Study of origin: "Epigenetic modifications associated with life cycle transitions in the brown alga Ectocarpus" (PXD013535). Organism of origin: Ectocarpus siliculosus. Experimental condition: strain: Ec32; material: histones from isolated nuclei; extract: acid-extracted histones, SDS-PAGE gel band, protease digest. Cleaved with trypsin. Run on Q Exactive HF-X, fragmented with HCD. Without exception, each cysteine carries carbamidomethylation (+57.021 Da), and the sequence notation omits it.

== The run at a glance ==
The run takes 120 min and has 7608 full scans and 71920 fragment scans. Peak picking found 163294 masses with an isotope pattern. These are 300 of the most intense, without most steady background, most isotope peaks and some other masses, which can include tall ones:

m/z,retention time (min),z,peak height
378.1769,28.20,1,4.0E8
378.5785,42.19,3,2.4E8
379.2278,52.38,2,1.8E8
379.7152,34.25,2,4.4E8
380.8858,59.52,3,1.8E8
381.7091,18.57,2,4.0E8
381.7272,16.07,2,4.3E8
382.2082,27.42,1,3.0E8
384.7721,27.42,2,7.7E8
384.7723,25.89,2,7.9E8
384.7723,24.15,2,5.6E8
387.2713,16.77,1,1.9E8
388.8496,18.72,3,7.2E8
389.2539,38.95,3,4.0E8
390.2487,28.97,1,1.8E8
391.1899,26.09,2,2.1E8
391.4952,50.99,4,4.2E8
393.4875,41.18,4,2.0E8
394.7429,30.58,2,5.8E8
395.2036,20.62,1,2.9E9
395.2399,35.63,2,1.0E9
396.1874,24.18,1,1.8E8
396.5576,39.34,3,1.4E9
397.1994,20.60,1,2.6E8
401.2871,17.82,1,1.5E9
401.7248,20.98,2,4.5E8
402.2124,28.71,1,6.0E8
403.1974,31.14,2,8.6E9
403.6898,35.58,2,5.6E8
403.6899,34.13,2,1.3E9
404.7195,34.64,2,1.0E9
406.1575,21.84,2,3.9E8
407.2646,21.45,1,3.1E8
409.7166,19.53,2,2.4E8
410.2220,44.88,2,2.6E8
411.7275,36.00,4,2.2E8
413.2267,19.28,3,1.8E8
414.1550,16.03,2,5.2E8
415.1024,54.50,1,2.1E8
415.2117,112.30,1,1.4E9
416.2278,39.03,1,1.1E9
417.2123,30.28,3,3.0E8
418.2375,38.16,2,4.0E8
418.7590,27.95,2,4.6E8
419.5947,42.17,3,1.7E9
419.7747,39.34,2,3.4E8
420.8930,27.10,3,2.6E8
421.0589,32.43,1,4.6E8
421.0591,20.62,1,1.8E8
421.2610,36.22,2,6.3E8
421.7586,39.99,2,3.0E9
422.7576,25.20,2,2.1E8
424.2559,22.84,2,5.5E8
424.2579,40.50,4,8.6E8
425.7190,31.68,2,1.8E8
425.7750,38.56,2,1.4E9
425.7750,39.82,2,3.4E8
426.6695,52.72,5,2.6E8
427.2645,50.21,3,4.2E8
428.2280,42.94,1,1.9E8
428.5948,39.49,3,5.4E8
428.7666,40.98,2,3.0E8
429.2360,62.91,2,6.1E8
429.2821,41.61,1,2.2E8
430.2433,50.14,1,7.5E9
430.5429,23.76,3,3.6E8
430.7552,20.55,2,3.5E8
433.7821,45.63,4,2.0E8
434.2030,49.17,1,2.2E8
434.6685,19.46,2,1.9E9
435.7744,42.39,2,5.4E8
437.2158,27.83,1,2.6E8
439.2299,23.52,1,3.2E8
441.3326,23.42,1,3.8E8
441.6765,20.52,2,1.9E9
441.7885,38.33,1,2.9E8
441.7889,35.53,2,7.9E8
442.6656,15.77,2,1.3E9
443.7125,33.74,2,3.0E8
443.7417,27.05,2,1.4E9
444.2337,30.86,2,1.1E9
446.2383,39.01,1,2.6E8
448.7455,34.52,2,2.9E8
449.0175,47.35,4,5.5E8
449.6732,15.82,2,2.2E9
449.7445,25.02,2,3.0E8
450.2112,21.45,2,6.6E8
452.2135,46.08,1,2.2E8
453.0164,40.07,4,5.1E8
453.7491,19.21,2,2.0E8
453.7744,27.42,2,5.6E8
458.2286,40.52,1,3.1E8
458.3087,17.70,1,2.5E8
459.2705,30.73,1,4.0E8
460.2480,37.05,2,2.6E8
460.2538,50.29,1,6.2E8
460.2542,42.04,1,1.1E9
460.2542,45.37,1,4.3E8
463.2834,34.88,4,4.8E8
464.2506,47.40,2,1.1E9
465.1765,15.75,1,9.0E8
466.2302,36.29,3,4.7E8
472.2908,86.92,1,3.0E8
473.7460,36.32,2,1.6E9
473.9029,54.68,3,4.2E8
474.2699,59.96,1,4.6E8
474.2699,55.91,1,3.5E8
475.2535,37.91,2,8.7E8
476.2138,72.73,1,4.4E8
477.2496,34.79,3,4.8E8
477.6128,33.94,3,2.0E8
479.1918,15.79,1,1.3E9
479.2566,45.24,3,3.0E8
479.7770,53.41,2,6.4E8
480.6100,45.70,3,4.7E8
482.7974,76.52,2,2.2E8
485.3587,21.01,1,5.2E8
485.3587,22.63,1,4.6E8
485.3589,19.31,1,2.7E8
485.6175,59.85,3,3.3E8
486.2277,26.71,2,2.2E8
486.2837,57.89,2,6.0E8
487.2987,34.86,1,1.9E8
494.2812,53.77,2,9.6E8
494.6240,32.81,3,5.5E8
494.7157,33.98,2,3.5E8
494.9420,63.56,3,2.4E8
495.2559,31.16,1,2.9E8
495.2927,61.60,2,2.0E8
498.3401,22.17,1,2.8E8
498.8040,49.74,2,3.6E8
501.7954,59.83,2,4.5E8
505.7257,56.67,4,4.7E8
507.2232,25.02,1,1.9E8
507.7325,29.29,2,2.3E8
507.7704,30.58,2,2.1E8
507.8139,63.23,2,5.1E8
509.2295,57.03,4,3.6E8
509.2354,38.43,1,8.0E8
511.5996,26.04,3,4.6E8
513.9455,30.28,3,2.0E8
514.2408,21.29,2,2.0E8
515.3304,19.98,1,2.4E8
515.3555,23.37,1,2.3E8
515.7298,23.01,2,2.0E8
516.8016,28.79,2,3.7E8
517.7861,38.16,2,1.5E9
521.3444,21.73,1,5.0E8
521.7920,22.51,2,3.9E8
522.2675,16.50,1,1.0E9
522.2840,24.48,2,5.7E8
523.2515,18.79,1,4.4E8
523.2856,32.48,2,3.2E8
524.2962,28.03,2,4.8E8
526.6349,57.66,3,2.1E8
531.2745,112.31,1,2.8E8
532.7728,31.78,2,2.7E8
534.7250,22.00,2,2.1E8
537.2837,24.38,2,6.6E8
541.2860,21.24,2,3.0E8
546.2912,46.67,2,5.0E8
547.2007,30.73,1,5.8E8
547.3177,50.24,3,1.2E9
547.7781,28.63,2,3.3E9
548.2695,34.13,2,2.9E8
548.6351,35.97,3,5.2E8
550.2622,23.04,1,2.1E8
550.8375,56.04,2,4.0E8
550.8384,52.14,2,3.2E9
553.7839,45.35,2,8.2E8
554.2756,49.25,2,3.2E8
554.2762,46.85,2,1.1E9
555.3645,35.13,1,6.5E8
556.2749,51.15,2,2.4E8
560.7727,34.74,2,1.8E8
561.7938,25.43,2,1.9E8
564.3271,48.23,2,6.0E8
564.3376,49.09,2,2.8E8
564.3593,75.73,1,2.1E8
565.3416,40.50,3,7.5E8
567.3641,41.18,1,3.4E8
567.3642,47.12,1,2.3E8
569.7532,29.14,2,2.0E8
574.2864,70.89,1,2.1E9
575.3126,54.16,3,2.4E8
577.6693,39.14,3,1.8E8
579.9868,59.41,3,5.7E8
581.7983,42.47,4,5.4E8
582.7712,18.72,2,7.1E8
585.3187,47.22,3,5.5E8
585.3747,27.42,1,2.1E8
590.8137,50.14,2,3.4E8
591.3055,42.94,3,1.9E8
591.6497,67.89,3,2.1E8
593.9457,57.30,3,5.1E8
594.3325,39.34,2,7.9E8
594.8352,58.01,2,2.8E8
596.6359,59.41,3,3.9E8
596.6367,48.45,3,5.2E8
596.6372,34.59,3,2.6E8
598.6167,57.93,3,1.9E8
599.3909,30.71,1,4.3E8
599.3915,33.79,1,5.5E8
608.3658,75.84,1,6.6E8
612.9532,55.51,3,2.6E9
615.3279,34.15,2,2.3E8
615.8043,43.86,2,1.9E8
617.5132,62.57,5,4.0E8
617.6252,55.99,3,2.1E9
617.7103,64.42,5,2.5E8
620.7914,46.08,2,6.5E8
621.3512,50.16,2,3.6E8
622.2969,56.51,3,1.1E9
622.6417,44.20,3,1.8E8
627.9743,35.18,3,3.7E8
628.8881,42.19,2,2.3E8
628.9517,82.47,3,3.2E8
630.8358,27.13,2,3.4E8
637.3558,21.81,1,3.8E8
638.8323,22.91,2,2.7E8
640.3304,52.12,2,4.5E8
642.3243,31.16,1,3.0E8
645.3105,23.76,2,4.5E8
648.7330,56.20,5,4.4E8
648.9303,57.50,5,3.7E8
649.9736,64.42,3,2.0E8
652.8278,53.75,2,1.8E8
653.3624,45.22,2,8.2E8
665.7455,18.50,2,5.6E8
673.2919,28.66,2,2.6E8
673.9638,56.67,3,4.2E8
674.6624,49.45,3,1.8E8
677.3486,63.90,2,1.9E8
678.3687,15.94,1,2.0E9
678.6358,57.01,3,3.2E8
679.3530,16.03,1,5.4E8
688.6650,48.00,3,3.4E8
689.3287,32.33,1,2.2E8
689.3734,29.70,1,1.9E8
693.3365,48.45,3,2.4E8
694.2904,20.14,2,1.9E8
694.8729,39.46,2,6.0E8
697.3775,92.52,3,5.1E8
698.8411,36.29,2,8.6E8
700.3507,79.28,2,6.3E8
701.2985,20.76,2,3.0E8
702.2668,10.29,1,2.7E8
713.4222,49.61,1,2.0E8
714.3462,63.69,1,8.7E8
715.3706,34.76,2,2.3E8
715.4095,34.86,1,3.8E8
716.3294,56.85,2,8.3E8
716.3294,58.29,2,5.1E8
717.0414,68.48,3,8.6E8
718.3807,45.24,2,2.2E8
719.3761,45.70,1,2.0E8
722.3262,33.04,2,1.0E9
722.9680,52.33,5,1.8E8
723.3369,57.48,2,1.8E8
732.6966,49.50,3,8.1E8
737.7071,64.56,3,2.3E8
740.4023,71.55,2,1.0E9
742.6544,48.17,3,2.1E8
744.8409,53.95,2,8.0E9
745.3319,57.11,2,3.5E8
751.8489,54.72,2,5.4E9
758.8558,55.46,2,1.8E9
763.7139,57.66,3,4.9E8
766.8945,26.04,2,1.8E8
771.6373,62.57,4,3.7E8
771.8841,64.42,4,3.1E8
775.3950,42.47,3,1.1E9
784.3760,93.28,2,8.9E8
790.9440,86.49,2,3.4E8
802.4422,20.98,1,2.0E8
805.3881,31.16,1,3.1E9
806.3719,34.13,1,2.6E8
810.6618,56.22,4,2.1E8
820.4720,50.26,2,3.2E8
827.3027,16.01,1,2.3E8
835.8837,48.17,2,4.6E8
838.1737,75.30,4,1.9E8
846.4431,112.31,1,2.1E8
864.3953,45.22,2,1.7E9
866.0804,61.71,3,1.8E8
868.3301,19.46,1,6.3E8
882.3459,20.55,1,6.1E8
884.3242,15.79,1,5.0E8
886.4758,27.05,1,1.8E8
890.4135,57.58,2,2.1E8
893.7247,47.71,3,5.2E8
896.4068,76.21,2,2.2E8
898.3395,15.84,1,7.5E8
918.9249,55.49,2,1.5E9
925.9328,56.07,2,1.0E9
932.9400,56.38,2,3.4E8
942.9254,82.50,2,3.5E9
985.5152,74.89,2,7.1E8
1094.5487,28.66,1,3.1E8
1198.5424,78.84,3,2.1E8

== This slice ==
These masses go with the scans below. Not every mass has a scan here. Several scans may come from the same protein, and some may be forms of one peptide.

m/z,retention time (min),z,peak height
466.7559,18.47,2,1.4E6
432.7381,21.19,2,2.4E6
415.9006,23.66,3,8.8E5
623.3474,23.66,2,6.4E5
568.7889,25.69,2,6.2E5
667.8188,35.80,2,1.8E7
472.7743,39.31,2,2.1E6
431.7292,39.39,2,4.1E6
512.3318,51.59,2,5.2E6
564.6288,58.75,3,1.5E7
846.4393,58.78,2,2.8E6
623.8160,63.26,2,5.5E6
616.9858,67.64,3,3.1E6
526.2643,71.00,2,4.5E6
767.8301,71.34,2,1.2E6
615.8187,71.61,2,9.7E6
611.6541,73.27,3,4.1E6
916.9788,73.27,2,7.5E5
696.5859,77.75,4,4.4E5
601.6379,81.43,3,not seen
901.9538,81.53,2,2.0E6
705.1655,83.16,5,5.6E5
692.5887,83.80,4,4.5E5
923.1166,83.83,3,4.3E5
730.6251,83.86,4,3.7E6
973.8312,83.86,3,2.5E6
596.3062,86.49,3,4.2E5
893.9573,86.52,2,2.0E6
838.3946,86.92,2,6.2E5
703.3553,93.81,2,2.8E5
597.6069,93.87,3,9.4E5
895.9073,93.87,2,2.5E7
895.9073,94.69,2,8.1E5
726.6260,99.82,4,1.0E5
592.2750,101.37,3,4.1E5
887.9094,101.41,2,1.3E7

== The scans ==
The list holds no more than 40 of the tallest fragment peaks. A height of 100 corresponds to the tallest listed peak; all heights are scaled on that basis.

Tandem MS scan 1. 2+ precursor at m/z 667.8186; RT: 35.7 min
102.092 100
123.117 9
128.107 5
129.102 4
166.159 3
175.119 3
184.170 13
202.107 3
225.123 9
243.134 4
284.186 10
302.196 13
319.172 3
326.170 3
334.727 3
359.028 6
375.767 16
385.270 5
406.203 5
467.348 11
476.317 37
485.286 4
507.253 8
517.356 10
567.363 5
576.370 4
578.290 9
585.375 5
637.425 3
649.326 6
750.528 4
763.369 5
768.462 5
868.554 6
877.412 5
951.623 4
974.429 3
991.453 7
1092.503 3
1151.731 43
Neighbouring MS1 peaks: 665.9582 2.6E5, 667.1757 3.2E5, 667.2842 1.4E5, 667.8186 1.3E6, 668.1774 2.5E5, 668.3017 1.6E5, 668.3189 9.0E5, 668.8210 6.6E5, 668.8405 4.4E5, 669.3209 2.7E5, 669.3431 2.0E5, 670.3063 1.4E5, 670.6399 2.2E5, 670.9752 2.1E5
Best hit: (ac)-SLTNNNAATSSGR
Est. probability: 99%
Also possible: none in contention
Peaks accounted for:
y1 175.12
b2-18 225.12
b2 243.13
y3 319.17
b3-18 326.17
y4 406.20
y5 507.25
y6 578.29
y7 649.33
y8 763.37
y9 877.41
y10-17 974.43
y10 991.45
y11 1092.50

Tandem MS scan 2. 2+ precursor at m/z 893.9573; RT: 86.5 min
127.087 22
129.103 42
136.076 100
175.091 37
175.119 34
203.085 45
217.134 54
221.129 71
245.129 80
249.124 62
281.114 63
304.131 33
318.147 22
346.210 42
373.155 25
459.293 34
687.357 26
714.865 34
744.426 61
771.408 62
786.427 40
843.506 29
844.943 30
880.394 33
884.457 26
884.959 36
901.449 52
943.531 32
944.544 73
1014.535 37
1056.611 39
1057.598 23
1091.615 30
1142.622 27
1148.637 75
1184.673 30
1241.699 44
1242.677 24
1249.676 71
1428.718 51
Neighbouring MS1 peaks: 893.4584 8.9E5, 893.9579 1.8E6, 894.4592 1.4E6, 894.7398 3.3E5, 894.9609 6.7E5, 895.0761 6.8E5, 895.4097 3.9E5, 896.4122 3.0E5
Best hit: AMTSFTGFTVGDILAQK
Est. probability: 99%
Also possible: none in contention
Peaks accounted for:
y1-18 129.10
a2 175.09
b2 203.09
b3 304.13
y3 346.21
b4-18 373.16
y4 459.29
y7 744.43
y8 843.51
precursor-18^2 884.96
y9 944.54
y10 1091.62
y11 1148.64
y12 1249.68

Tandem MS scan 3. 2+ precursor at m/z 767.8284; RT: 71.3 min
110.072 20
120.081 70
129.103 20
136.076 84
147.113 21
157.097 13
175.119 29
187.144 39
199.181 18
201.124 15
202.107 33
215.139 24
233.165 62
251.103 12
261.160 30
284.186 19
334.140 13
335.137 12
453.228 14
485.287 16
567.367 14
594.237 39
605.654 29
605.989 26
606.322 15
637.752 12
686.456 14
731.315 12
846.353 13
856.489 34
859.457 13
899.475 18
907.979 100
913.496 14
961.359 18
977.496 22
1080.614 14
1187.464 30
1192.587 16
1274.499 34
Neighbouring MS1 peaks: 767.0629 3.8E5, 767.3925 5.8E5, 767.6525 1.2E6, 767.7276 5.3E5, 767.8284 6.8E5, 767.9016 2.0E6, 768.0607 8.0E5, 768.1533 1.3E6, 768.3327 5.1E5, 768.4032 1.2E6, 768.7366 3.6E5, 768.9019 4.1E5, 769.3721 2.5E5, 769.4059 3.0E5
Best hit: FISPEDDYDFMR
Est. probability: 99%
Also possible: none in contention
Peaks accounted for:
Imm-F 120.08
Imm-Y 136.08
y1 175.12
IS internal 201.12
a2 233.17
b2 261.16
y3 453.23
y9^2 594.24
y10^2 637.75
y5 731.32
y6 846.35
y9 1187.46
y10 1274.50

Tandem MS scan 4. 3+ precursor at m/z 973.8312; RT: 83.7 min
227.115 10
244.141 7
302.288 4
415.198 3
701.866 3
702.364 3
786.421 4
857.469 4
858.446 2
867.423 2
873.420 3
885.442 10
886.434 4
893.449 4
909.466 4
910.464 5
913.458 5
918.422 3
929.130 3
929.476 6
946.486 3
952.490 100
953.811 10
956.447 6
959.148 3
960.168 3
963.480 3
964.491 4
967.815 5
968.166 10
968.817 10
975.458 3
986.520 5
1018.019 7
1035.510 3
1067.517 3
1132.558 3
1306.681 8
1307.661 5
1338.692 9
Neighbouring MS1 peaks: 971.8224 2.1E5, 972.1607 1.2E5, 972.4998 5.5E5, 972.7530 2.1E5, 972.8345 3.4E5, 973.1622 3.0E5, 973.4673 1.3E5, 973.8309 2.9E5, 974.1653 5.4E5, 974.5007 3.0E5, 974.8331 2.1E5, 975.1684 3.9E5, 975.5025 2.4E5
Best hit: SRPTTINDVFGSIEREM(ox)LAPWGLASR
Est. probability: 90%
Also possible: none in contention
Peaks accounted for:
b2-17 227.12
b2 244.14
y12^2 701.87
y12^2+i 702.36
y7 786.42
y8 857.47
b8-18 867.42
b8 885.44
y16-17^2 886.43
b16-17^2 893.45
precursor-64^3 952.49
precursor-18^3 967.82
precursor-17^3 968.17
b17^2 975.46
y18^2 1018.02
b19^2 1067.52
y20^2 1132.56
y24-64^2 1306.68
y24^2 1338.69

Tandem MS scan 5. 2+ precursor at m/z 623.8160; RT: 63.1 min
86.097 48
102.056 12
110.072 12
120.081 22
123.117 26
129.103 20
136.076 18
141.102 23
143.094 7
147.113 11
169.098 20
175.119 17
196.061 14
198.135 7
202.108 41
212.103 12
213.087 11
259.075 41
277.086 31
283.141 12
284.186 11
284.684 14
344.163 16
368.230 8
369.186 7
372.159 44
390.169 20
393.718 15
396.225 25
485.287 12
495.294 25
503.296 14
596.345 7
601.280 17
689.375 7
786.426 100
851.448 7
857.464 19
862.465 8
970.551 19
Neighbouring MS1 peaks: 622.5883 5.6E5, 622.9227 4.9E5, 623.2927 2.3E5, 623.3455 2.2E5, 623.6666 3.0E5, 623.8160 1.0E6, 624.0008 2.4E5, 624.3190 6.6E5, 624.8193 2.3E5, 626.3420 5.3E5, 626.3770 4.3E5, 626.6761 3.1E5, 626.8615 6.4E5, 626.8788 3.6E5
Best hit: EM(ox)LAPWGLASR
Est. probability: 99%
Also possible: none in contention
Peaks accounted for:
Imm-L/I 86.10
a1 102.06
AP-28 internal 141.10
AP internal 169.10
y1 175.12
b2-64 213.09
b2-18 259.08
b2 277.09
b3-18 372.16
b3 390.17
y7^2 393.72
y5-18 485.29
y5 503.30
y6 689.38
y7 786.43
y8 857.46
y9 970.55

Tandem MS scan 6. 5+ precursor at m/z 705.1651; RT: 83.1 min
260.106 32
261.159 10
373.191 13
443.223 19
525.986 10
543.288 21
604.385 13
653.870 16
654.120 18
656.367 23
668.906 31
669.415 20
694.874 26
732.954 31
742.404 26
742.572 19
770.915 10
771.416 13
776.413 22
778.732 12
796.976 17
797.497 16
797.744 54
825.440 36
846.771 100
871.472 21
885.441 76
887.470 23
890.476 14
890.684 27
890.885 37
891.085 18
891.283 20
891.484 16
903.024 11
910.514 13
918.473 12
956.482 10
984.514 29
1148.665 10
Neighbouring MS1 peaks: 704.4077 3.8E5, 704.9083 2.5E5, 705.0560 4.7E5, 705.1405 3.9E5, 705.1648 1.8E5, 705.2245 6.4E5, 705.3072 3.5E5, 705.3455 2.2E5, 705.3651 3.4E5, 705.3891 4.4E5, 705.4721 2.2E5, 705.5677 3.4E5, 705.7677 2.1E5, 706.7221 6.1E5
Best hit: SRPTTINDVFGSIEREM(ox)LAPWGLASRFPTTR
Est. probability: 60%
Also possible: another sequence or form, probability 40%
Peaks accounted for:
b8^2 443.22
b5 543.29
b6 656.37
b13^2 694.87
y20^3 778.73
y21^3 797.74
y22^3 846.77
b8 885.44
y8-17 918.47
b9 984.51

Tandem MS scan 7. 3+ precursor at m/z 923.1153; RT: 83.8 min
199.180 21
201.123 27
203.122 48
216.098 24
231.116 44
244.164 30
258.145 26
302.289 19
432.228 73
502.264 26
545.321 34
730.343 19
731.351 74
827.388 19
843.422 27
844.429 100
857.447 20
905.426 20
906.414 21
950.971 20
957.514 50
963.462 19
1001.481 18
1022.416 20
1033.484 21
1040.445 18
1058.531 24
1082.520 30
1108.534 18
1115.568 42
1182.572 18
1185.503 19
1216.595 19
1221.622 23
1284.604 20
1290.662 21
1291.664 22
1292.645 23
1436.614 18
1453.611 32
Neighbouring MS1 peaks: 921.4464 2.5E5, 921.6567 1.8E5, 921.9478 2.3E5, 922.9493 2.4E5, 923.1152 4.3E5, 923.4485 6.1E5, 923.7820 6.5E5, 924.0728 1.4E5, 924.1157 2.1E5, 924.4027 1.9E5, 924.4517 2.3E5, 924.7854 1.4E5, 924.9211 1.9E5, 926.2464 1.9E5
Best hit: SLGM(ox)SLDFHETKDGFELIADLPGMK
Est. probability: 90%
Also possible: none in contention
Peaks accounted for:
b2 201.12
b3 258.15
y4 432.23
y5 545.32
b13-18^2 730.34
y17^2 950.97
y12 1290.66
y12+i 1291.66

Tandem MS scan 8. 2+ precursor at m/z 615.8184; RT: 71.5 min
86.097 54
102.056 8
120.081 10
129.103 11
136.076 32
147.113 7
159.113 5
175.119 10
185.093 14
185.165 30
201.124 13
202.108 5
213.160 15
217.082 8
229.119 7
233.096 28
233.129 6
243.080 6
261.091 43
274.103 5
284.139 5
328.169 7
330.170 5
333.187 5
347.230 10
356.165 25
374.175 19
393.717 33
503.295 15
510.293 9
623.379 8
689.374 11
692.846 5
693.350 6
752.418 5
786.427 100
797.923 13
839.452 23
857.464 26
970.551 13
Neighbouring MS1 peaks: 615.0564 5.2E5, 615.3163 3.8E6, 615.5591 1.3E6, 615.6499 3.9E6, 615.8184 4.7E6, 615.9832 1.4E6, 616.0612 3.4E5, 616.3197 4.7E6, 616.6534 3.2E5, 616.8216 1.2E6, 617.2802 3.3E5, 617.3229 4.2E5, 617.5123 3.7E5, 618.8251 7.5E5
Relative to scan 5, this peptide measures about 16.00 Da lighter. Shared peaks include that scan's y1, y5, y6, y7, y7^2, y8 and y9. Shifted by that mass: that scan's b2 to 261.09, b3 to 374.18.
Best hit: EMLAPWGLASR
Est. probability: 99%
Also possible: none in contention
Peaks accounted for:
Imm-L/I 86.10
a1 102.06
y1 175.12
a2 233.10
b2-18 243.08
b2 261.09
PW internal 284.14
y3 333.19
b3-18 356.17
b3 374.18
y7^2 393.72
y5 503.30
y6 689.37
y7 786.43
y8-18 839.45
y8 857.46
y9 970.55

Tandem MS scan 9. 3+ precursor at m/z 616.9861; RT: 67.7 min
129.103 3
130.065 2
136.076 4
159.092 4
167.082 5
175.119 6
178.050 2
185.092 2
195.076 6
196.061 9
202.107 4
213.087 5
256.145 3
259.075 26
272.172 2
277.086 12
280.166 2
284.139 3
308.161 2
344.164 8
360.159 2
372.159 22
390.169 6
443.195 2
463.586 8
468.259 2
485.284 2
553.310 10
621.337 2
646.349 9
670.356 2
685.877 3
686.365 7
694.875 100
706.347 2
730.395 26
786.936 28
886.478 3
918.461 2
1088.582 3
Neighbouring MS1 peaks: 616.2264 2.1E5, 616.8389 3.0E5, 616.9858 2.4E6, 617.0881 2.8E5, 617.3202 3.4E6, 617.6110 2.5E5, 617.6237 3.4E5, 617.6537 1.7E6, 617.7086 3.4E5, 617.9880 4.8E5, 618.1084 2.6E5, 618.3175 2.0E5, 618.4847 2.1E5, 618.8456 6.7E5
Relative to scan 5, the neutral mass is about 602.32 Da heavier. The peaks in common include scan 5's b2, b3 and y1. Moved by the same mass, divided by the ion's charge: that scan's y7^2 to 694.88 (y12^2 here).
Best hit: EM(ox)LAPWGLASRFPTTR
Est. probability: 99%
Also possible: none in contention
Peaks accounted for:
Imm-W 159.09
y1 175.12
b2-64 213.09
PW-28 internal 256.15
b2-18 259.08
b2 277.09
PW internal 284.14
b3-18 372.16
b3 390.17
b4-18 443.20
y8^2 468.26
y10^2 553.31
y5 621.34
y11^2 646.35
y12-17^2 686.37
y12^2 694.88
y13^2 730.40
y14^2 786.94
y10-17 1088.58

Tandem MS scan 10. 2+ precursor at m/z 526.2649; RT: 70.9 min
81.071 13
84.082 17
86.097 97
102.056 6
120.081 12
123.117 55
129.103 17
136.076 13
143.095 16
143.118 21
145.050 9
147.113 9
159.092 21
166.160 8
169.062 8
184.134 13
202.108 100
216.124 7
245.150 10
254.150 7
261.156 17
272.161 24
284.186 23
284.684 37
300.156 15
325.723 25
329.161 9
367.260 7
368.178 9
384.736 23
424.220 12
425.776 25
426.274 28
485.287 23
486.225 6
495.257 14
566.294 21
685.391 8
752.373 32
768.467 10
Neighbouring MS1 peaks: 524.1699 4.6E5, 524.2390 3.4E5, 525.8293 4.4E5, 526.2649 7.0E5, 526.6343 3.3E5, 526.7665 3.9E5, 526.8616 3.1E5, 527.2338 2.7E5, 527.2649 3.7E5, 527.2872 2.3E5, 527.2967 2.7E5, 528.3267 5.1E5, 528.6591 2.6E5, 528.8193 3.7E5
Best hit: (ac)-SGIWAAYNK
Est. probability: 99%
Also possible: none in contention
Peaks accounted for:
Imm-K-17 84.08
Imm-L/I 86.10
a1 102.06
y1-18 129.10
Imm-Y 136.08
y1 147.11
Imm-W 159.09
b2-18 169.06
y2 261.16
a3 272.16
b3 300.16
WAA internal 329.16
y6-17^2 368.18
y3 424.22
y4 495.26
y5 566.29
y6 752.37

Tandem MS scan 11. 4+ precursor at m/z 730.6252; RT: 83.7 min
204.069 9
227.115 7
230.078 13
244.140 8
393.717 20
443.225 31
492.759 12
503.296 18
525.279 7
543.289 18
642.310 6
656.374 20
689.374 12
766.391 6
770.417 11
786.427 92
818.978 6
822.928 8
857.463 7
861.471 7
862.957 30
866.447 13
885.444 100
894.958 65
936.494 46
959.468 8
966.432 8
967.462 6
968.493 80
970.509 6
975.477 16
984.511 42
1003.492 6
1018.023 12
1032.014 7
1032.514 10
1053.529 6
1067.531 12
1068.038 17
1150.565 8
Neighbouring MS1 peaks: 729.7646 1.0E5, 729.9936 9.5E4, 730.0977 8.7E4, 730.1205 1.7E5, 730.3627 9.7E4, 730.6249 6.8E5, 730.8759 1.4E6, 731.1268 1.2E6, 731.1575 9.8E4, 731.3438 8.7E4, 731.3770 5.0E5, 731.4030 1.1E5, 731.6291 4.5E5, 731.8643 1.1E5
The same neutral mass as scan 4, in a different charge state and at about the same time. Recurring here: scan 4's b2, b8, b17^2, b19^2, y7, y8 and y18^2.
Best hit: SRPTTINDVFGSIEREM(ox)LAPWGLASR
Est. probability: 99%
Also possible: none in contention
Peaks accounted for:
b2-17 227.12
ND internal 230.08
b2 244.14
y7^2 393.72
b8^2 443.23
b9^2 492.76
y5 503.30
b5-18 525.28
b5 543.29
PTTIND internal 642.31
b6 656.37
y6 689.37
y13^2 766.39
b7 770.42
y7 786.43
y14^2 822.93
y8 857.46
y16-64^2 862.96
y15^2 866.45
b8 885.44
y16^2 894.96
y17-64^2 936.49
y17^2 968.49
b17^2 975.48
b9 984.51
y18^2 1018.02
b18^2 1032.01
b18^2+i 1032.51
b19^2 1067.53
b19^2+i 1068.04

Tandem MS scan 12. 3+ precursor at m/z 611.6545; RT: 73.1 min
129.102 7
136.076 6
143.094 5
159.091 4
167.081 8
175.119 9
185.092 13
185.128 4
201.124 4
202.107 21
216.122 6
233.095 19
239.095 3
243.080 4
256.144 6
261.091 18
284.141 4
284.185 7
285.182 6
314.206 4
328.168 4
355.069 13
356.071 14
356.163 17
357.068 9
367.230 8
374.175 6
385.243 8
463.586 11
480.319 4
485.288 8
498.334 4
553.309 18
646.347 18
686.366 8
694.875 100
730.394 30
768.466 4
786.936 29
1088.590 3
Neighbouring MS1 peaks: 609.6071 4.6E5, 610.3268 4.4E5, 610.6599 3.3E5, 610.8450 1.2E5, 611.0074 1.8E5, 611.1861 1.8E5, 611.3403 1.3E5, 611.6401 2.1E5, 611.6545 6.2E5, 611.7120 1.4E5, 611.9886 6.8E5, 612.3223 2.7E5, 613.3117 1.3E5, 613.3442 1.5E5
Against scan 9, this peptide measures about 15.99 Da lighter. The peaks in common include that scan's y1, y10^2, y11^2, y12^2, y13^2 and y14^2. Shifted by that mass: scan 9's b2 to 261.09, b3 to 374.18.
Best hit: EMLAPWGLASRFPTTR
Est. probability: 90%
Also possible: none in contention
Peaks accounted for:
Imm-W 159.09
y1 175.12
LA internal 185.13
a2 233.10
b2-18 243.08
PW-28 internal 256.14
b2 261.09
PW internal 284.14
b3-18 356.16
b3 374.18
y10^2 553.31
y11^2 646.35
y12-17^2 686.37
y12^2 694.88
y13^2 730.39
y14^2 786.94
y10-17 1088.59

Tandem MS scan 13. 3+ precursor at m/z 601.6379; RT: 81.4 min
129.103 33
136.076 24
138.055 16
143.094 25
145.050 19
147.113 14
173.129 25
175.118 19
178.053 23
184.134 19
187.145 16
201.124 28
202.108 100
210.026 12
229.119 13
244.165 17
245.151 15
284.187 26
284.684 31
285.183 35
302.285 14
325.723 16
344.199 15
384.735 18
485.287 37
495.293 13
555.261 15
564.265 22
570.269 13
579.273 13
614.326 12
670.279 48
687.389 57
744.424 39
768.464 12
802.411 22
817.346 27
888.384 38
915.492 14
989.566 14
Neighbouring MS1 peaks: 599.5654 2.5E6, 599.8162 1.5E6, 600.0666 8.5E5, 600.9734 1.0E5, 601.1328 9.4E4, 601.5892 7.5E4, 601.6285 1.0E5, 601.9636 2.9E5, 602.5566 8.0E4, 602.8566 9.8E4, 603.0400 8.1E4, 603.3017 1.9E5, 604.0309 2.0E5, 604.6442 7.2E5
Best hit: AM(ox)TSFTGFTVGDILAQK
Est. probability: 60%
Also possible: another sequence or form, probability 40%
Peaks accounted for:
y1-18 129.10
y1 147.11
y6^2 344.20
y7 744.42

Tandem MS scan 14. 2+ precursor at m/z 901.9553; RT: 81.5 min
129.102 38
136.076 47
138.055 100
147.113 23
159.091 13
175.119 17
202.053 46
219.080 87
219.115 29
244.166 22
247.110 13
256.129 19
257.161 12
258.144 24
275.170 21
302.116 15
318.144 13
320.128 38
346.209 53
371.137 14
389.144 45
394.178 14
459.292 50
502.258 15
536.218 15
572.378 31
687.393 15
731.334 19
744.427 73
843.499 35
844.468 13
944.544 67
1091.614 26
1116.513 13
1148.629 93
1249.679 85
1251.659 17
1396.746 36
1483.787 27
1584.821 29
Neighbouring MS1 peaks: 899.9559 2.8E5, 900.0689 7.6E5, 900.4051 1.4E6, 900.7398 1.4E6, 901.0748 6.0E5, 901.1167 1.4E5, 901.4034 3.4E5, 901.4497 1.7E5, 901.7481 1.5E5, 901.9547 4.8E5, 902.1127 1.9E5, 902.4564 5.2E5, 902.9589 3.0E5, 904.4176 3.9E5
Against scan 2, this peptide measures about 16.00 Da heavier. The peaks in common include scan 2's y3, y4, y7, y8, y9, y10, y11 and y12. Shifted by that mass: scan 2's b2 to 219.08, b3 to 320.13.
Best hit: AM(ox)TSFTGFTVGDILAQK
Est. probability: 99%
Also possible: none in contention
Peaks accounted for:
y1-18 129.10
y1 147.11
b2 219.08
b3-64 256.13
y2-18 257.16
y2-17 258.14
y2 275.17
b3-18 302.12
b3 320.13
y3 346.21
b4-18 389.14
y4 459.29
b5-18 536.22
y5 572.38
y7 744.43
y8 843.50
y9 944.54
y10 1091.61
b11 1116.51
y11 1148.63
y12 1249.68
y13 1396.75
y14 1483.79
y15 1584.82

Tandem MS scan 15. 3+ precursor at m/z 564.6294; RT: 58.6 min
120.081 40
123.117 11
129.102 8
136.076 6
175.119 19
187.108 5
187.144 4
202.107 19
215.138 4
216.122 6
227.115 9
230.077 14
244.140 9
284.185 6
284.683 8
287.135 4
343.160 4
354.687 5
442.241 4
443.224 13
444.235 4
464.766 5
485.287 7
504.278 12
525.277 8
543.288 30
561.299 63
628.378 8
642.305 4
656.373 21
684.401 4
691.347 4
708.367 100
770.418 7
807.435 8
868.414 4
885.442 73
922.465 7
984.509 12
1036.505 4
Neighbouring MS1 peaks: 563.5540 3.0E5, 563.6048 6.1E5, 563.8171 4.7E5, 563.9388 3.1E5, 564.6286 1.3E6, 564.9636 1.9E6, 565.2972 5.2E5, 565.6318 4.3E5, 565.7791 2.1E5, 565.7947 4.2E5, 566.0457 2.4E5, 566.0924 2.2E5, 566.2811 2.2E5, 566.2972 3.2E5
Against scan 11, this peptide measures about 1227.61 Da lighter. The peaks in common include scan 11's b2, b5, b6, b7, b8, b8^2 and b9. Moved by the same mass, divided by the ion's charge: that scan's y17^2 to 354.69 (y6^2 here).
Best hit: SRPTTINDVFGSIER
Est. probability: 99%
Also possible: none in contention
Peaks accounted for:
Imm-F 120.08
y1 175.12
TI-28 internal 187.14
TI internal 215.14
b2-17 227.12
ND internal 230.08
b2 244.14
y2-17 287.14
IND internal 343.16
y6^2 354.69
b4 442.24
b8^2 443.22
y4 504.28
b5-18 525.28
b5 543.29
y5 561.30
a6 628.38
PTTIND internal 642.31
b6 656.37
y6-17 691.35
y6 708.37
b7 770.42
y7 807.44
b8-17 868.41
b8 885.44
y8 922.47
b9 984.51
y9 1036.51

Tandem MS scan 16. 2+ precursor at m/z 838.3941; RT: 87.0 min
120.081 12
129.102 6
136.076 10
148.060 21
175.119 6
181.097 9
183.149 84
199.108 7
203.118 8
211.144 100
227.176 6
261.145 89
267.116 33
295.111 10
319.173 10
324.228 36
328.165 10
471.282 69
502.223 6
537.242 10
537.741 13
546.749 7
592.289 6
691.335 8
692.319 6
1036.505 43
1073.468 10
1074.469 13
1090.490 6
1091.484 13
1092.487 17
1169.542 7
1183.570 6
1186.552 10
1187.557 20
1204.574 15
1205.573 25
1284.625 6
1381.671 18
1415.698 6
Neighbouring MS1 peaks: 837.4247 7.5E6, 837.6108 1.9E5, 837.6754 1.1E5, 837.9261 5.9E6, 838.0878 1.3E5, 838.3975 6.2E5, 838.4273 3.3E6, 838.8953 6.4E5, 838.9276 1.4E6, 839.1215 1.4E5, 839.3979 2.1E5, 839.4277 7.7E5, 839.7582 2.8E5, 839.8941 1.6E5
Best hit: M(ox)FPTFPTSLFGDGSR
Est. probability: 90%
Also possible: none in contention
Peaks accounted for:
Imm-F 120.08
y1 175.12
a2 267.12
b2 295.11
y3 319.17
b3-64 328.17
y11^2 592.29
y13^2 691.34
y10 1036.51
y11 1183.57
y12 1284.63
y13 1381.67

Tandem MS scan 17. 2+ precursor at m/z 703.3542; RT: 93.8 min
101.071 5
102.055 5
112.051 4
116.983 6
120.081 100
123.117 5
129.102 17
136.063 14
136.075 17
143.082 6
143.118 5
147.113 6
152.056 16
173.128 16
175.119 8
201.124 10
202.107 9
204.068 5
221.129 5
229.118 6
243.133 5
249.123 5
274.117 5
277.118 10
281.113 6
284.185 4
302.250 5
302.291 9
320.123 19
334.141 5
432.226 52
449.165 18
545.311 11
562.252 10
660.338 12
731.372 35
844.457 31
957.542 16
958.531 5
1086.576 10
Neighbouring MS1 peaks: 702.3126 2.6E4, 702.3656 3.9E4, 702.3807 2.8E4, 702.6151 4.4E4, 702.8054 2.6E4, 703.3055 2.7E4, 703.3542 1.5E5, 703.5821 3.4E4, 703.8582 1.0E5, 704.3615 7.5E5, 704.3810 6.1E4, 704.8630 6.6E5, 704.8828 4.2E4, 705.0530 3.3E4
Best hit: DGFELIADLPGMK
Est. probability: 99%
Also possible: none in contention
Peaks accounted for:
Imm-E 102.06
Imm-F 120.08
y1-18 129.10
y1 147.11
DL-28 internal 201.12
DL internal 229.12
EL internal 243.13
FE-28 internal 249.12
FE internal 277.12
b3 320.12
GFE internal 334.14
y4 432.23
b4 449.17
y5 545.31
b5 562.25
y6 660.34
y7 731.37
y8 844.46
y9 957.54
y10 1086.58

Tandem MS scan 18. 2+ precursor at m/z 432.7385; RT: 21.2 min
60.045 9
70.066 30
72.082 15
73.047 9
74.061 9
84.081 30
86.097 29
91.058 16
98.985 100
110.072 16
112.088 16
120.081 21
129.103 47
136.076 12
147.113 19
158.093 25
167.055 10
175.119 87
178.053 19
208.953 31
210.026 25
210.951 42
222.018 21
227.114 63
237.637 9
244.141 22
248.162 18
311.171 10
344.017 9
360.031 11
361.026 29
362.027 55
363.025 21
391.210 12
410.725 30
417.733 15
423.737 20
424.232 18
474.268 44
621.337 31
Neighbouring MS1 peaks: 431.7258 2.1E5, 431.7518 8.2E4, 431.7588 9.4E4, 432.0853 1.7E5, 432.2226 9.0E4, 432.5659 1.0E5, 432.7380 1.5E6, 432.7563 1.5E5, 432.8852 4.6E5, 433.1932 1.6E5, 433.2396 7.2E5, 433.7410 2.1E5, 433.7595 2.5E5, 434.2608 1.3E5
Best hit: SRFPTTR
Est. probability: 75%
Also possible: another sequence or form, probability 25%
Peaks accounted for:
a1 60.05
Imm-P 70.07
Imm-T 74.06
Imm-R-17 112.09
Imm-F 120.08
y1-17 158.09
y1 175.12
b2-17 227.11
y4^2 237.64
b2 244.14
y5^2 311.17
b3 391.21
precursor-18^2 423.74
y4 474.27
y5 621.34

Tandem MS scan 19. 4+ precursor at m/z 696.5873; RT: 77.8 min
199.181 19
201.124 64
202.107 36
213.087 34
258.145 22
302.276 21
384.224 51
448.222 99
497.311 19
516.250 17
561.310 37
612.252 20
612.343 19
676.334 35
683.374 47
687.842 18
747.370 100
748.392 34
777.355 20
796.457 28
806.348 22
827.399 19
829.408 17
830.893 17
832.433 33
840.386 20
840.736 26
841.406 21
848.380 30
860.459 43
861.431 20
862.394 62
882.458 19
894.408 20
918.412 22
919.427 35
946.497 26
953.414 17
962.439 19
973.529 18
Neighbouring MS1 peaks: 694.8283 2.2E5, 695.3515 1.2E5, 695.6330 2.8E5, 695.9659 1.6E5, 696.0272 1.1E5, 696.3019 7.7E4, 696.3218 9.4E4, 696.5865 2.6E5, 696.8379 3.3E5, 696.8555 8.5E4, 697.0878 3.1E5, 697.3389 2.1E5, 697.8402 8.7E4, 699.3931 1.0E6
Against scan 7, the neutral mass is about 16.00 Da heavier. Recurring here: scan 7's b2 and b3. Moved by the same mass: that scan's y4 to 448.22, y5 to 561.31.
Best hit: SLGM(ox)SLDFHETKDGFELIADLPGM(ox)K
Est. probability: 90%
Also possible: none in contention
Peaks accounted for:
b2 201.12
b3 258.15
y4-64 384.22
y4 448.22
y5-64 497.31
y5 561.31
y6 676.33
y7-64 683.37
y7 747.37
y8-64 796.46
y8 860.46
b17^2 962.44

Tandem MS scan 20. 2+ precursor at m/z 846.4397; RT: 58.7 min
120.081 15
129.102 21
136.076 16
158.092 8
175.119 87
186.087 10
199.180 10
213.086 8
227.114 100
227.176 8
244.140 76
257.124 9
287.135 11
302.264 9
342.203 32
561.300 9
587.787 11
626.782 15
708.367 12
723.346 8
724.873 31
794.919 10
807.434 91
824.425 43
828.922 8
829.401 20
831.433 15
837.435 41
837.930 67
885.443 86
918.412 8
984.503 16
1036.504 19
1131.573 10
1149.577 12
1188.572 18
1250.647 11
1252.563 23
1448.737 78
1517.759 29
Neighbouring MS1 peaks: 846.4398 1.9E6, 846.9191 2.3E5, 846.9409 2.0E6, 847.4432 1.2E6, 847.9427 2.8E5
Same neutral mass as scan 15, at another charge and at about the same time. Recurring here: that scan's b2, b8, b9, y1, y5, y6, y7 and y9.
Best hit: SRPTTINDVFGSIER
Est. probability: 99%
Also possible: none in contention
Peaks accounted for:
Imm-F 120.08
y1-17 158.09
y1 175.12
b2-17 227.11
b2 244.14
y2-17 287.14
y5 561.30
y6 708.37
y13^2 724.87
y7 807.43
precursor-18^2 837.44
precursor-17^2 837.93
b8 885.44
b9 984.50
y9 1036.50
b10 1131.57
y11 1250.65
y13 1448.74
b14 1517.76

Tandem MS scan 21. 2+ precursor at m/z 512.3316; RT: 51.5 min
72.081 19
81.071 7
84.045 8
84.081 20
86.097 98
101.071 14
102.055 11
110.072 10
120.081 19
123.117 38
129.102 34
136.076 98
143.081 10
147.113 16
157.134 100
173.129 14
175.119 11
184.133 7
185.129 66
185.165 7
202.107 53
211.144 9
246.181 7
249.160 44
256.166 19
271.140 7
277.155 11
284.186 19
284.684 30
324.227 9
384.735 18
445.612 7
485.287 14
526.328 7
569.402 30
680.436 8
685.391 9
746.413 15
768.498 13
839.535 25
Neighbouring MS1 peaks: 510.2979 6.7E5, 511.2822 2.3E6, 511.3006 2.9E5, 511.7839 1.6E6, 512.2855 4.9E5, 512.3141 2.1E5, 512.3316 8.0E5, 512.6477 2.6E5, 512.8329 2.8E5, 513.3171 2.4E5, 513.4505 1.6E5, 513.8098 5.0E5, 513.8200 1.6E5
Best hit: ALAAQPLLVK
Est. probability: 99%
Also possible: none in contention
Peaks accounted for:
Imm-V 72.08
Imm-Q-17 84.05
Imm-K-17 84.08
Imm-L/I 86.10
Imm-Q 101.07
y1-18 129.10
AA internal 143.08
y1 147.11
a2 157.13
b2 185.13
PL internal 211.14
y2 246.18
b3 256.17
AAQ internal 271.14
PLL internal 324.23
y5 569.40
y6-17 680.44
y7 768.50
y8 839.54

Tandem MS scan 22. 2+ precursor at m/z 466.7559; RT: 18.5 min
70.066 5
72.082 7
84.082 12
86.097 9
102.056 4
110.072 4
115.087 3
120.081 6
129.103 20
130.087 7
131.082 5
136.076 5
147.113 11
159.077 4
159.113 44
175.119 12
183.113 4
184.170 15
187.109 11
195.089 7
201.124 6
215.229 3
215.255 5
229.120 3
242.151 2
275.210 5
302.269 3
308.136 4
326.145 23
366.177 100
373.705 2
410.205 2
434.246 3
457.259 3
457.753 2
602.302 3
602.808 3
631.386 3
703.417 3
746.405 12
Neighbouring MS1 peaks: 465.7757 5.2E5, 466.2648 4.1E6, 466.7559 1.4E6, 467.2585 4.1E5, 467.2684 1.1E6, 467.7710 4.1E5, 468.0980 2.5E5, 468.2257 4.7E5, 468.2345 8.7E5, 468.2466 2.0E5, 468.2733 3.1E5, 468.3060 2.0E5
Best hit: SVDDIQKK
Est. probability: 99%
Also possible: none in contention
Peaks accounted for:
Imm-V 72.08
Imm-K-17 84.08
Imm-L/I 86.10
y1-18 129.10
y1-17 130.09
y1 147.11
a2 159.11
b2 187.11
y2 275.21
y6^2 373.71
precursor-18^2 457.75
y5 631.39
y6 746.41

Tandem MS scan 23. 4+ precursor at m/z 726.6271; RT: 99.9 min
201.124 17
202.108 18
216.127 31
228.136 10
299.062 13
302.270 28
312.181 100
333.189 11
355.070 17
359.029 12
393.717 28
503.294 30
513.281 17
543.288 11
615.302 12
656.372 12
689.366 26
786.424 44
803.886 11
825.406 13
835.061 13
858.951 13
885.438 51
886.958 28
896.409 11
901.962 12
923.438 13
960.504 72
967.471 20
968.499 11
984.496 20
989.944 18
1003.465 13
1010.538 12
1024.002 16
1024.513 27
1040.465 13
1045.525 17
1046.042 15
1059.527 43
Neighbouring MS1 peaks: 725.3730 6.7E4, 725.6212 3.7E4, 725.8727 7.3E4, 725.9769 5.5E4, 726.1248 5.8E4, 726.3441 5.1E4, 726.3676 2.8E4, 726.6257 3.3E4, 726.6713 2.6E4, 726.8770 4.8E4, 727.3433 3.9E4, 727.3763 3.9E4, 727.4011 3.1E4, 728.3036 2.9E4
Compared with scan 11, this peptide measures about 15.99 Da lighter. Recurring here: that scan's b5, b6, b8, b9, y5, y6, y7 and y7^2. Shifted by that mass, divided by the ion's charge: that scan's b17^2 to 967.47, b18^2 to 1024.00, b19^2 to 1059.53, y16^2 to 886.96, y17^2 to 960.50.
Best hit: SRPTTINDVFGSIEREMLAPWGLASR
Est. probability: 90%
Also possible: none in contention
Peaks accounted for:
SI internal 201.12
IN internal 228.14
y3 333.19
y7^2 393.72
y5 503.29
b5 543.29
b6 656.37
y6 689.37
y7 786.42
b8 885.44
y16^2 886.96
b16^2 901.96
y17^2 960.50
b17^2 967.47
precursor^3 968.50
b9 984.50
b18^2 1024.00
b18^2+i 1024.51
b19^2 1059.53

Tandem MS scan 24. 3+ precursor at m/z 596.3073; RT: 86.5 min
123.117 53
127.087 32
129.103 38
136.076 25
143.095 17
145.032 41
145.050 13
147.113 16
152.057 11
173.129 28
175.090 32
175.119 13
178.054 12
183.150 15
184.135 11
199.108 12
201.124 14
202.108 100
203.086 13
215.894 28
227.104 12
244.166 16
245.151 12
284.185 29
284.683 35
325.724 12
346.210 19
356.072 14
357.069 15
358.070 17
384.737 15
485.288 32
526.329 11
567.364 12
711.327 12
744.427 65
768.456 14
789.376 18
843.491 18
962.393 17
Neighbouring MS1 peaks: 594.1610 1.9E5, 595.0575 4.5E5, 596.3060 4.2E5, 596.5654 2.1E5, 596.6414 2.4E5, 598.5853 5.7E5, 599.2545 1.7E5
The same neutral mass as scan 2, at another charge and at about the same time. Shared peaks include scan 2's b2, y3, y7 and y8.
Best hit: AMTSFTGFTVGDILAQK
Est. probability: 90%
Also possible: none in contention
Peaks accounted for:
y1-18 129.10
y1 147.11
a2 175.09
b2 203.09
y3 346.21
y7 744.43
y8 843.49

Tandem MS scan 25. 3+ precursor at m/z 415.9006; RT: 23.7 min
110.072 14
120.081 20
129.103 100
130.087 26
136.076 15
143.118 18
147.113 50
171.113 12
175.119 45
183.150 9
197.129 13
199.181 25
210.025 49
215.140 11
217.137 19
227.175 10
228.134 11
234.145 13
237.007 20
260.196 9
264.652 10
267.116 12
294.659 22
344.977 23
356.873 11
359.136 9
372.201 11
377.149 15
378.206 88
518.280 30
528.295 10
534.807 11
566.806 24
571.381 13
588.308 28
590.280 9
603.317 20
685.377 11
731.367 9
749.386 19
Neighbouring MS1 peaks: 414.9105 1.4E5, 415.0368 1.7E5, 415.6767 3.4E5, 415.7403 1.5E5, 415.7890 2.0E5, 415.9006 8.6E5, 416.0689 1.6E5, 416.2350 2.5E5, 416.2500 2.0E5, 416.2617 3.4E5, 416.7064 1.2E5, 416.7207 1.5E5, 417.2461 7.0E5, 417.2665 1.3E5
Best hit: LPGTKPM(ox)TVASK
Est. probability: 90%
Also possible: none in contention
Peaks accounted for:
y1-18 129.10
y1-17 130.09
y1 147.11
a2 183.15
y2 234.15
y11^3 378.21
y10^2 518.28
y11-64^2 534.81
y11^2 566.81
y7 749.39

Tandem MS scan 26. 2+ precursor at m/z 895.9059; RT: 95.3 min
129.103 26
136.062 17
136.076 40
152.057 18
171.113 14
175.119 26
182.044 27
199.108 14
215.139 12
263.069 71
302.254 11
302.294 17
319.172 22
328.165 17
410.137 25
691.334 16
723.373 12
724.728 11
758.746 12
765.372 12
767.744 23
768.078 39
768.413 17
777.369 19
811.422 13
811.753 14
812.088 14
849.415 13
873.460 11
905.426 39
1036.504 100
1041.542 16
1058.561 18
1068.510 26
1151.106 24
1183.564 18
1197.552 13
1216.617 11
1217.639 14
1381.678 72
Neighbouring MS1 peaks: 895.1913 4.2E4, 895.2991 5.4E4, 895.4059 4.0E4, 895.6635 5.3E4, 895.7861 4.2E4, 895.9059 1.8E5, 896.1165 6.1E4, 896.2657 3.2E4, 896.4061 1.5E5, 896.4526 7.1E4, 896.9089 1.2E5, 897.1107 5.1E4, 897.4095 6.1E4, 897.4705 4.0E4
Relative to scan 16, this peptide measures about 115.02 Da heavier. Recurring here: scan 16's y1, y3, y10, y11, y13 and y13^2. Shifted by that mass: that scan's b2 to 410.14 (b3 here).
Best hit: DM(ox)FPTFPTSLFGDGSR
Est. probability: 90%
Also possible: none in contention
Peaks accounted for:
y1 175.12
b2 263.07
y3 319.17
b3 410.14
y13^2 691.33
y10 1036.50
y11 1183.56
y13 1381.68

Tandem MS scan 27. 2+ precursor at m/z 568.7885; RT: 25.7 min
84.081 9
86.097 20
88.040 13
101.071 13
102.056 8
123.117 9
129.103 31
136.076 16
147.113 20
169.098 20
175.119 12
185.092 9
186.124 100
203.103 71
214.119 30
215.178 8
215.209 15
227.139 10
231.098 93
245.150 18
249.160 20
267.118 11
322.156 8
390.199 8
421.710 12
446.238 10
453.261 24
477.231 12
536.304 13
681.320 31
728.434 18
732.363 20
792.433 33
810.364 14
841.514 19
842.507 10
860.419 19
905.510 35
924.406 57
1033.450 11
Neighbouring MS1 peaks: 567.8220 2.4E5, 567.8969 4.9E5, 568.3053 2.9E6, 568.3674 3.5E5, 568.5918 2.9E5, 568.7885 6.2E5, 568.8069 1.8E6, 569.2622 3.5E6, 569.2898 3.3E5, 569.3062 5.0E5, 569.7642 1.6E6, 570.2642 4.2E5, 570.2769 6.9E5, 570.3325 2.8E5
Best hit: YLQGGATPSSR
Est. probability: 85%
Also possible: another sequence or form, probability 15%
Peaks accounted for:
Imm-L/I 86.10
Imm-Q 101.07
Imm-Y 136.08
y1 175.12
a2 249.16
y9-18^2 421.71
y4 446.24
y8 732.36
y9 860.42

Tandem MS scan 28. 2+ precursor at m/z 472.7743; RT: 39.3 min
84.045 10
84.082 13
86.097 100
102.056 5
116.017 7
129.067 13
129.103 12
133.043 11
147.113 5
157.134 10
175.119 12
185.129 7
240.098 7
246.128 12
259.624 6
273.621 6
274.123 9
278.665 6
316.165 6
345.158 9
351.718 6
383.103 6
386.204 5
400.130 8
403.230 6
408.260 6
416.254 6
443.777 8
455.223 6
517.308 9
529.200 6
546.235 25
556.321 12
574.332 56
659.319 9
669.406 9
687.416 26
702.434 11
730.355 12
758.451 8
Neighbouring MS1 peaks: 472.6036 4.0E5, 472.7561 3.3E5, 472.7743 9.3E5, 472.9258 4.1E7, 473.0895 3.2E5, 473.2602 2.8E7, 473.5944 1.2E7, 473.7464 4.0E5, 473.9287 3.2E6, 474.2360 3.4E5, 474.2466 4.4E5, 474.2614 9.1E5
Best hit: KEIDGLAAK
Est. probability: 20%
Also possible: QELKAVEK, probability 5%; another sequence or form, probability 75%
Another sequence also explains some of the peaks.
Peaks accounted for (top candidate):
Imm-E-18 84.05
Imm-K-17 84.08
Imm-L/I 86.10
Imm-E 102.06
y1-18 129.10
y1 147.11
y7-18 669.41
y7 687.42
Likely also present: KEQCLALGTQLR, 3+, precursor 472.93. Ions: y1 175.12, b3 386.20, y4 517.31, b4 546.24, y5 574.33, b5 659.32, b6 730.36, y7 758.45

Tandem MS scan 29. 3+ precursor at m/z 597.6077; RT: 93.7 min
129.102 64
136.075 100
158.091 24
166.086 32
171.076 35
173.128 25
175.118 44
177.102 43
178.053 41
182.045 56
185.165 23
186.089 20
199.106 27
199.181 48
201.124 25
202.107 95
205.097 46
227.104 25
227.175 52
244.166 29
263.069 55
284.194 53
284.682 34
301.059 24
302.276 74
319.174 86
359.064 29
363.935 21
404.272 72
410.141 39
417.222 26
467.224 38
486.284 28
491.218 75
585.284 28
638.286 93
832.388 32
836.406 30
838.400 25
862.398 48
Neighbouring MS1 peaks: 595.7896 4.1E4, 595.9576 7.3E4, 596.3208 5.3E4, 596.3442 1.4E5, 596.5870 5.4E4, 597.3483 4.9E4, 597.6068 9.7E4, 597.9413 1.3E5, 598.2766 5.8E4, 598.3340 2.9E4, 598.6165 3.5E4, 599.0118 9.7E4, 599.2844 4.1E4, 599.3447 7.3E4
Same neutral mass as scan 26, at another charge, but 2 min earlier. The peaks in common include that scan's b2, b3, y1 and y3.
Best hit: DM(ox)FPTFPTSLFGDGSR
Est. probability: 90%
Also possible: none in contention
Peaks accounted for:
y1-17 158.09
y1 175.12
b2 263.07
y3 319.17
b3 410.14
y5 491.22
y6 638.29
y8 838.40

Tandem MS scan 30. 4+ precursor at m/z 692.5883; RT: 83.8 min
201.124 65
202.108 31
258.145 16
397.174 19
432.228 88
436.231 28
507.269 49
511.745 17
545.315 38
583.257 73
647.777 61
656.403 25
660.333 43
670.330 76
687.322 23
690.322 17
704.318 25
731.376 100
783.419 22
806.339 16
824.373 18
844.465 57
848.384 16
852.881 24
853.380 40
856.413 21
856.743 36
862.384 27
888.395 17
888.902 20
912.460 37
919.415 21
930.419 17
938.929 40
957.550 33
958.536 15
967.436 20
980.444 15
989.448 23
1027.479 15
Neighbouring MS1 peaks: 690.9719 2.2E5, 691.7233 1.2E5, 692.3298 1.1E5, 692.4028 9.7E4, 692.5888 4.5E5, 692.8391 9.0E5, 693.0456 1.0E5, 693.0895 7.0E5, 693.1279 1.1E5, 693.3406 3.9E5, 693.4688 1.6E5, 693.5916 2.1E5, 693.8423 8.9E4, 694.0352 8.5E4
The same neutral mass as scan 7, at another charge and at about the same time. The peaks in common include that scan's b2, b3, y4 and y5.
Best hit: SLGM(ox)SLDFHETKDGFELIADLPGMK
Est. probability: 90%
Also possible: none in contention
Peaks accounted for:
b2 201.12
b3 258.15
y4 432.23
y5 545.32
y6 660.33
y7 731.38
y8 844.47
y23^3 856.41
y23^3+i 856.74
y9 957.55

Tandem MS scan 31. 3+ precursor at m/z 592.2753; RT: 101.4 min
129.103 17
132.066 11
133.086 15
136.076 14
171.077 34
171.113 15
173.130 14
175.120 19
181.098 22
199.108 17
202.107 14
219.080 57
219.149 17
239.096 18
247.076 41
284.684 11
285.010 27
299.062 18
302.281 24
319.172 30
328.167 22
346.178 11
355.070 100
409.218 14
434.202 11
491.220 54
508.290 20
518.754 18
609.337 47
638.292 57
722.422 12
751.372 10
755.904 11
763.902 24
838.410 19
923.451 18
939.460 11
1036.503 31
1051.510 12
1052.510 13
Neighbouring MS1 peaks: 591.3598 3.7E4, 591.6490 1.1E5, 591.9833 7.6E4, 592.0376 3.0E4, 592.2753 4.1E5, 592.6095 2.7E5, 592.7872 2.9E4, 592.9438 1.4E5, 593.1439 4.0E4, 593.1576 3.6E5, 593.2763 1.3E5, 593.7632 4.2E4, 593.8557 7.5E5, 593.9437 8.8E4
Compared with scan 26, this peptide measures about 15.99 Da lighter. Recurring here: that scan's y1, y3 and y10. Shifted by that mass: that scan's b2 to 247.08.
Best hit: DMFPTFPTSLFGDGSR
Est. probability: 99%
Also possible: none in contention
Peaks accounted for:
y1 175.12
a2 219.08
b2 247.08
y3 319.17
FPT-18 internal 328.17
FPT internal 346.18
y4 434.20
y5 491.22
y10^2 518.75
y6 638.29
y7 751.37
y8 838.41
y9 939.46
y10 1036.50
Likely also present: VFYRDIEQLTVYAR, 3+, precursor 591.65. Ions: y3 409.22, y4 508.29, y5 609.34, y6 722.42

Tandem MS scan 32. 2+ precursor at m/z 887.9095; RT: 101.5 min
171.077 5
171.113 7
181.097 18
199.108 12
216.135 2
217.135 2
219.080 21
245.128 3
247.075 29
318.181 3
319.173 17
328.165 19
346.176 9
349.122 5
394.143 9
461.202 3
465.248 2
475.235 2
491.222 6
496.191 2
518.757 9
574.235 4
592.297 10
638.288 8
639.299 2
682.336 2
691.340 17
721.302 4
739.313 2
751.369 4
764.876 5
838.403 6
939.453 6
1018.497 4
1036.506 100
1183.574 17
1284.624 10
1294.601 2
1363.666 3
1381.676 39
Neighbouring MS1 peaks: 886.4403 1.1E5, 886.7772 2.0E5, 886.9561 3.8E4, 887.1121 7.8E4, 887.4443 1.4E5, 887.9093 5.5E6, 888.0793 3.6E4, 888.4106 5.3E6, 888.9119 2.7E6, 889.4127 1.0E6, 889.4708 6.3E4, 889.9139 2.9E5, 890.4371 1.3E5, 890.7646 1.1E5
Same neutral mass as scan 31, in a different charge state and at about the same time. Recurring here: scan 31's y3, y5, y6, y7, y8, y9, y10 and y10^2.
Best hit: DMFPTFPTSLFGDGSR
Est. probability: 99%
Also possible: none in contention
Peaks accounted for:
PT-28 internal 171.11
PT-18 internal 181.10
PT internal 199.11
FP-28 internal 217.14
a2 219.08
FP internal 245.13
b2 247.08
LFG internal 318.18
y3 319.17
FPT-18 internal 328.17
FPT internal 346.18
b3 394.14
y5 491.22
y10^2 518.76
b5-18 574.24
y11^2 592.30
y6 638.29
y13-18^2 682.34
y13^2 691.34
b6-18 721.30
b6 739.31
y7 751.37
y14^2 764.88
y8 838.40
y9 939.45
y10-18 1018.50
y10 1036.51
y11 1183.57
y12 1284.62
y13-18 1363.67
y13 1381.68

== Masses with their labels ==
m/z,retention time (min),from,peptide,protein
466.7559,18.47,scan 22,SVDDIQKK,Peroxisomal membrane protein-related (D8LGB2)
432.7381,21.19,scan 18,SRFPTTR (uncertain),"HSP20, if the peptide is right"
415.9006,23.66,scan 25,LPGTKPM(ox)TVASK,Peroxisomal membrane protein-related (D8LGB2)
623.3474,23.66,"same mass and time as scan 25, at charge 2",LPGTKPM(ox)TVASK,Peroxisomal membrane protein-related (D8LGB2)
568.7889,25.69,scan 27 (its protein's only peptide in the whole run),YLQGGATPSSR,Uncharacterized protein (D8LLI5) (rests on one peptide)
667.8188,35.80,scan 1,(ac)-SLTNNNAATSSGR,HSP20
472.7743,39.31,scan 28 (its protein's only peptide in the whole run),KEIDGLAAK (only a guess),"ABC1 atypical kinase-like domain-containing protein (D8LG33), if the peptide is right (rests on one peptide)"
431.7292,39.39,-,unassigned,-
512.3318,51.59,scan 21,ALAAQPLLVK,Peroxisomal membrane protein-related (D8LGB2)
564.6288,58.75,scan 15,SRPTTINDVFGSIER,HSP20
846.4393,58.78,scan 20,SRPTTINDVFGSIER,HSP20
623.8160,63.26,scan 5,EM(ox)LAPWGLASR,HSP20
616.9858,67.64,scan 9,EM(ox)LAPWGLASRFPTTR,HSP20
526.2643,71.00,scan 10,(ac)-SGIWAAYNK,Peroxisomal membrane protein-related (D8LGB2)
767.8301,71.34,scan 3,FISPEDDYDFMR,Peroxisomal membrane protein-related (D8LGB2)
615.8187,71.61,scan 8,EMLAPWGLASR,HSP20
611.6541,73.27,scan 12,EMLAPWGLASRFPTTR,HSP20
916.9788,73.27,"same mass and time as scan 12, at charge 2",EMLAPWGLASRFPTTR,HSP20
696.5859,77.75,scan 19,SLGM(ox)SLDFHETKDGFELIADLPGM(ox)K,HSP20
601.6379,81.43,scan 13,AM(ox)TSFTGFTVGDILAQK (uncertain),"Peroxisomal membrane protein-related (D8LGB2), if the peptide is right"
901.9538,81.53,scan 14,AM(ox)TSFTGFTVGDILAQK,Peroxisomal membrane protein-related (D8LGB2)
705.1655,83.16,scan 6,SRPTTINDVFGSIEREM(ox)LAPWGLASRFPTTR (uncertain),"HSP20, if the peptide is right"
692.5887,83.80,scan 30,SLGM(ox)SLDFHETKDGFELIADLPGMK,HSP20
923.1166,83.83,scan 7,SLGM(ox)SLDFHETKDGFELIADLPGMK,HSP20
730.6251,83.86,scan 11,SRPTTINDVFGSIEREM(ox)LAPWGLASR,HSP20
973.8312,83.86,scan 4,SRPTTINDVFGSIEREM(ox)LAPWGLASR,HSP20
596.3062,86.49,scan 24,AMTSFTGFTVGDILAQK,Peroxisomal membrane protein-related (D8LGB2)
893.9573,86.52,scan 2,AMTSFTGFTVGDILAQK,Peroxisomal membrane protein-related (D8LGB2)
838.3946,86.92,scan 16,M(ox)FPTFPTSLFGDGSR,HSP20
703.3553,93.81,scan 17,DGFELIADLPGMK,HSP20
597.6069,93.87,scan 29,DM(ox)FPTFPTSLFGDGSR,HSP20
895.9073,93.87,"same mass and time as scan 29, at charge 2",DM(ox)FPTFPTSLFGDGSR,HSP20
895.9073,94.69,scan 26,DM(ox)FPTFPTSLFGDGSR,HSP20
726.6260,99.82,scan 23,SRPTTINDVFGSIEREMLAPWGLASR,HSP20
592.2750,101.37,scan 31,DMFPTFPTSLFGDGSR,HSP20
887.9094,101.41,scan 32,DMFPTFPTSLFGDGSR,HSP20

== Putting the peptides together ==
- Scans 1, 4, 5, 7, 8, 9, 11, 12, 15, 16, 17, 19, 20, 23, 26, 29, 30, 31 and 32: 9 peptides of Small heat shock protein heat shock protein 20 (HSP20, D7FUU6). These scans cover residues 2-86 of its 207 residues. Scans 6 and 18 may belong here too.
- Scans 2, 3, 10, 14, 21, 22, 24 and 25: 6 peptides of Peroxisomal membrane protein-related (Esi_0165_0039, D8LGB2). These scans cover residues 2-49, 76-87 and 114-121 of its 203 residues. Scan 13 may belong here too.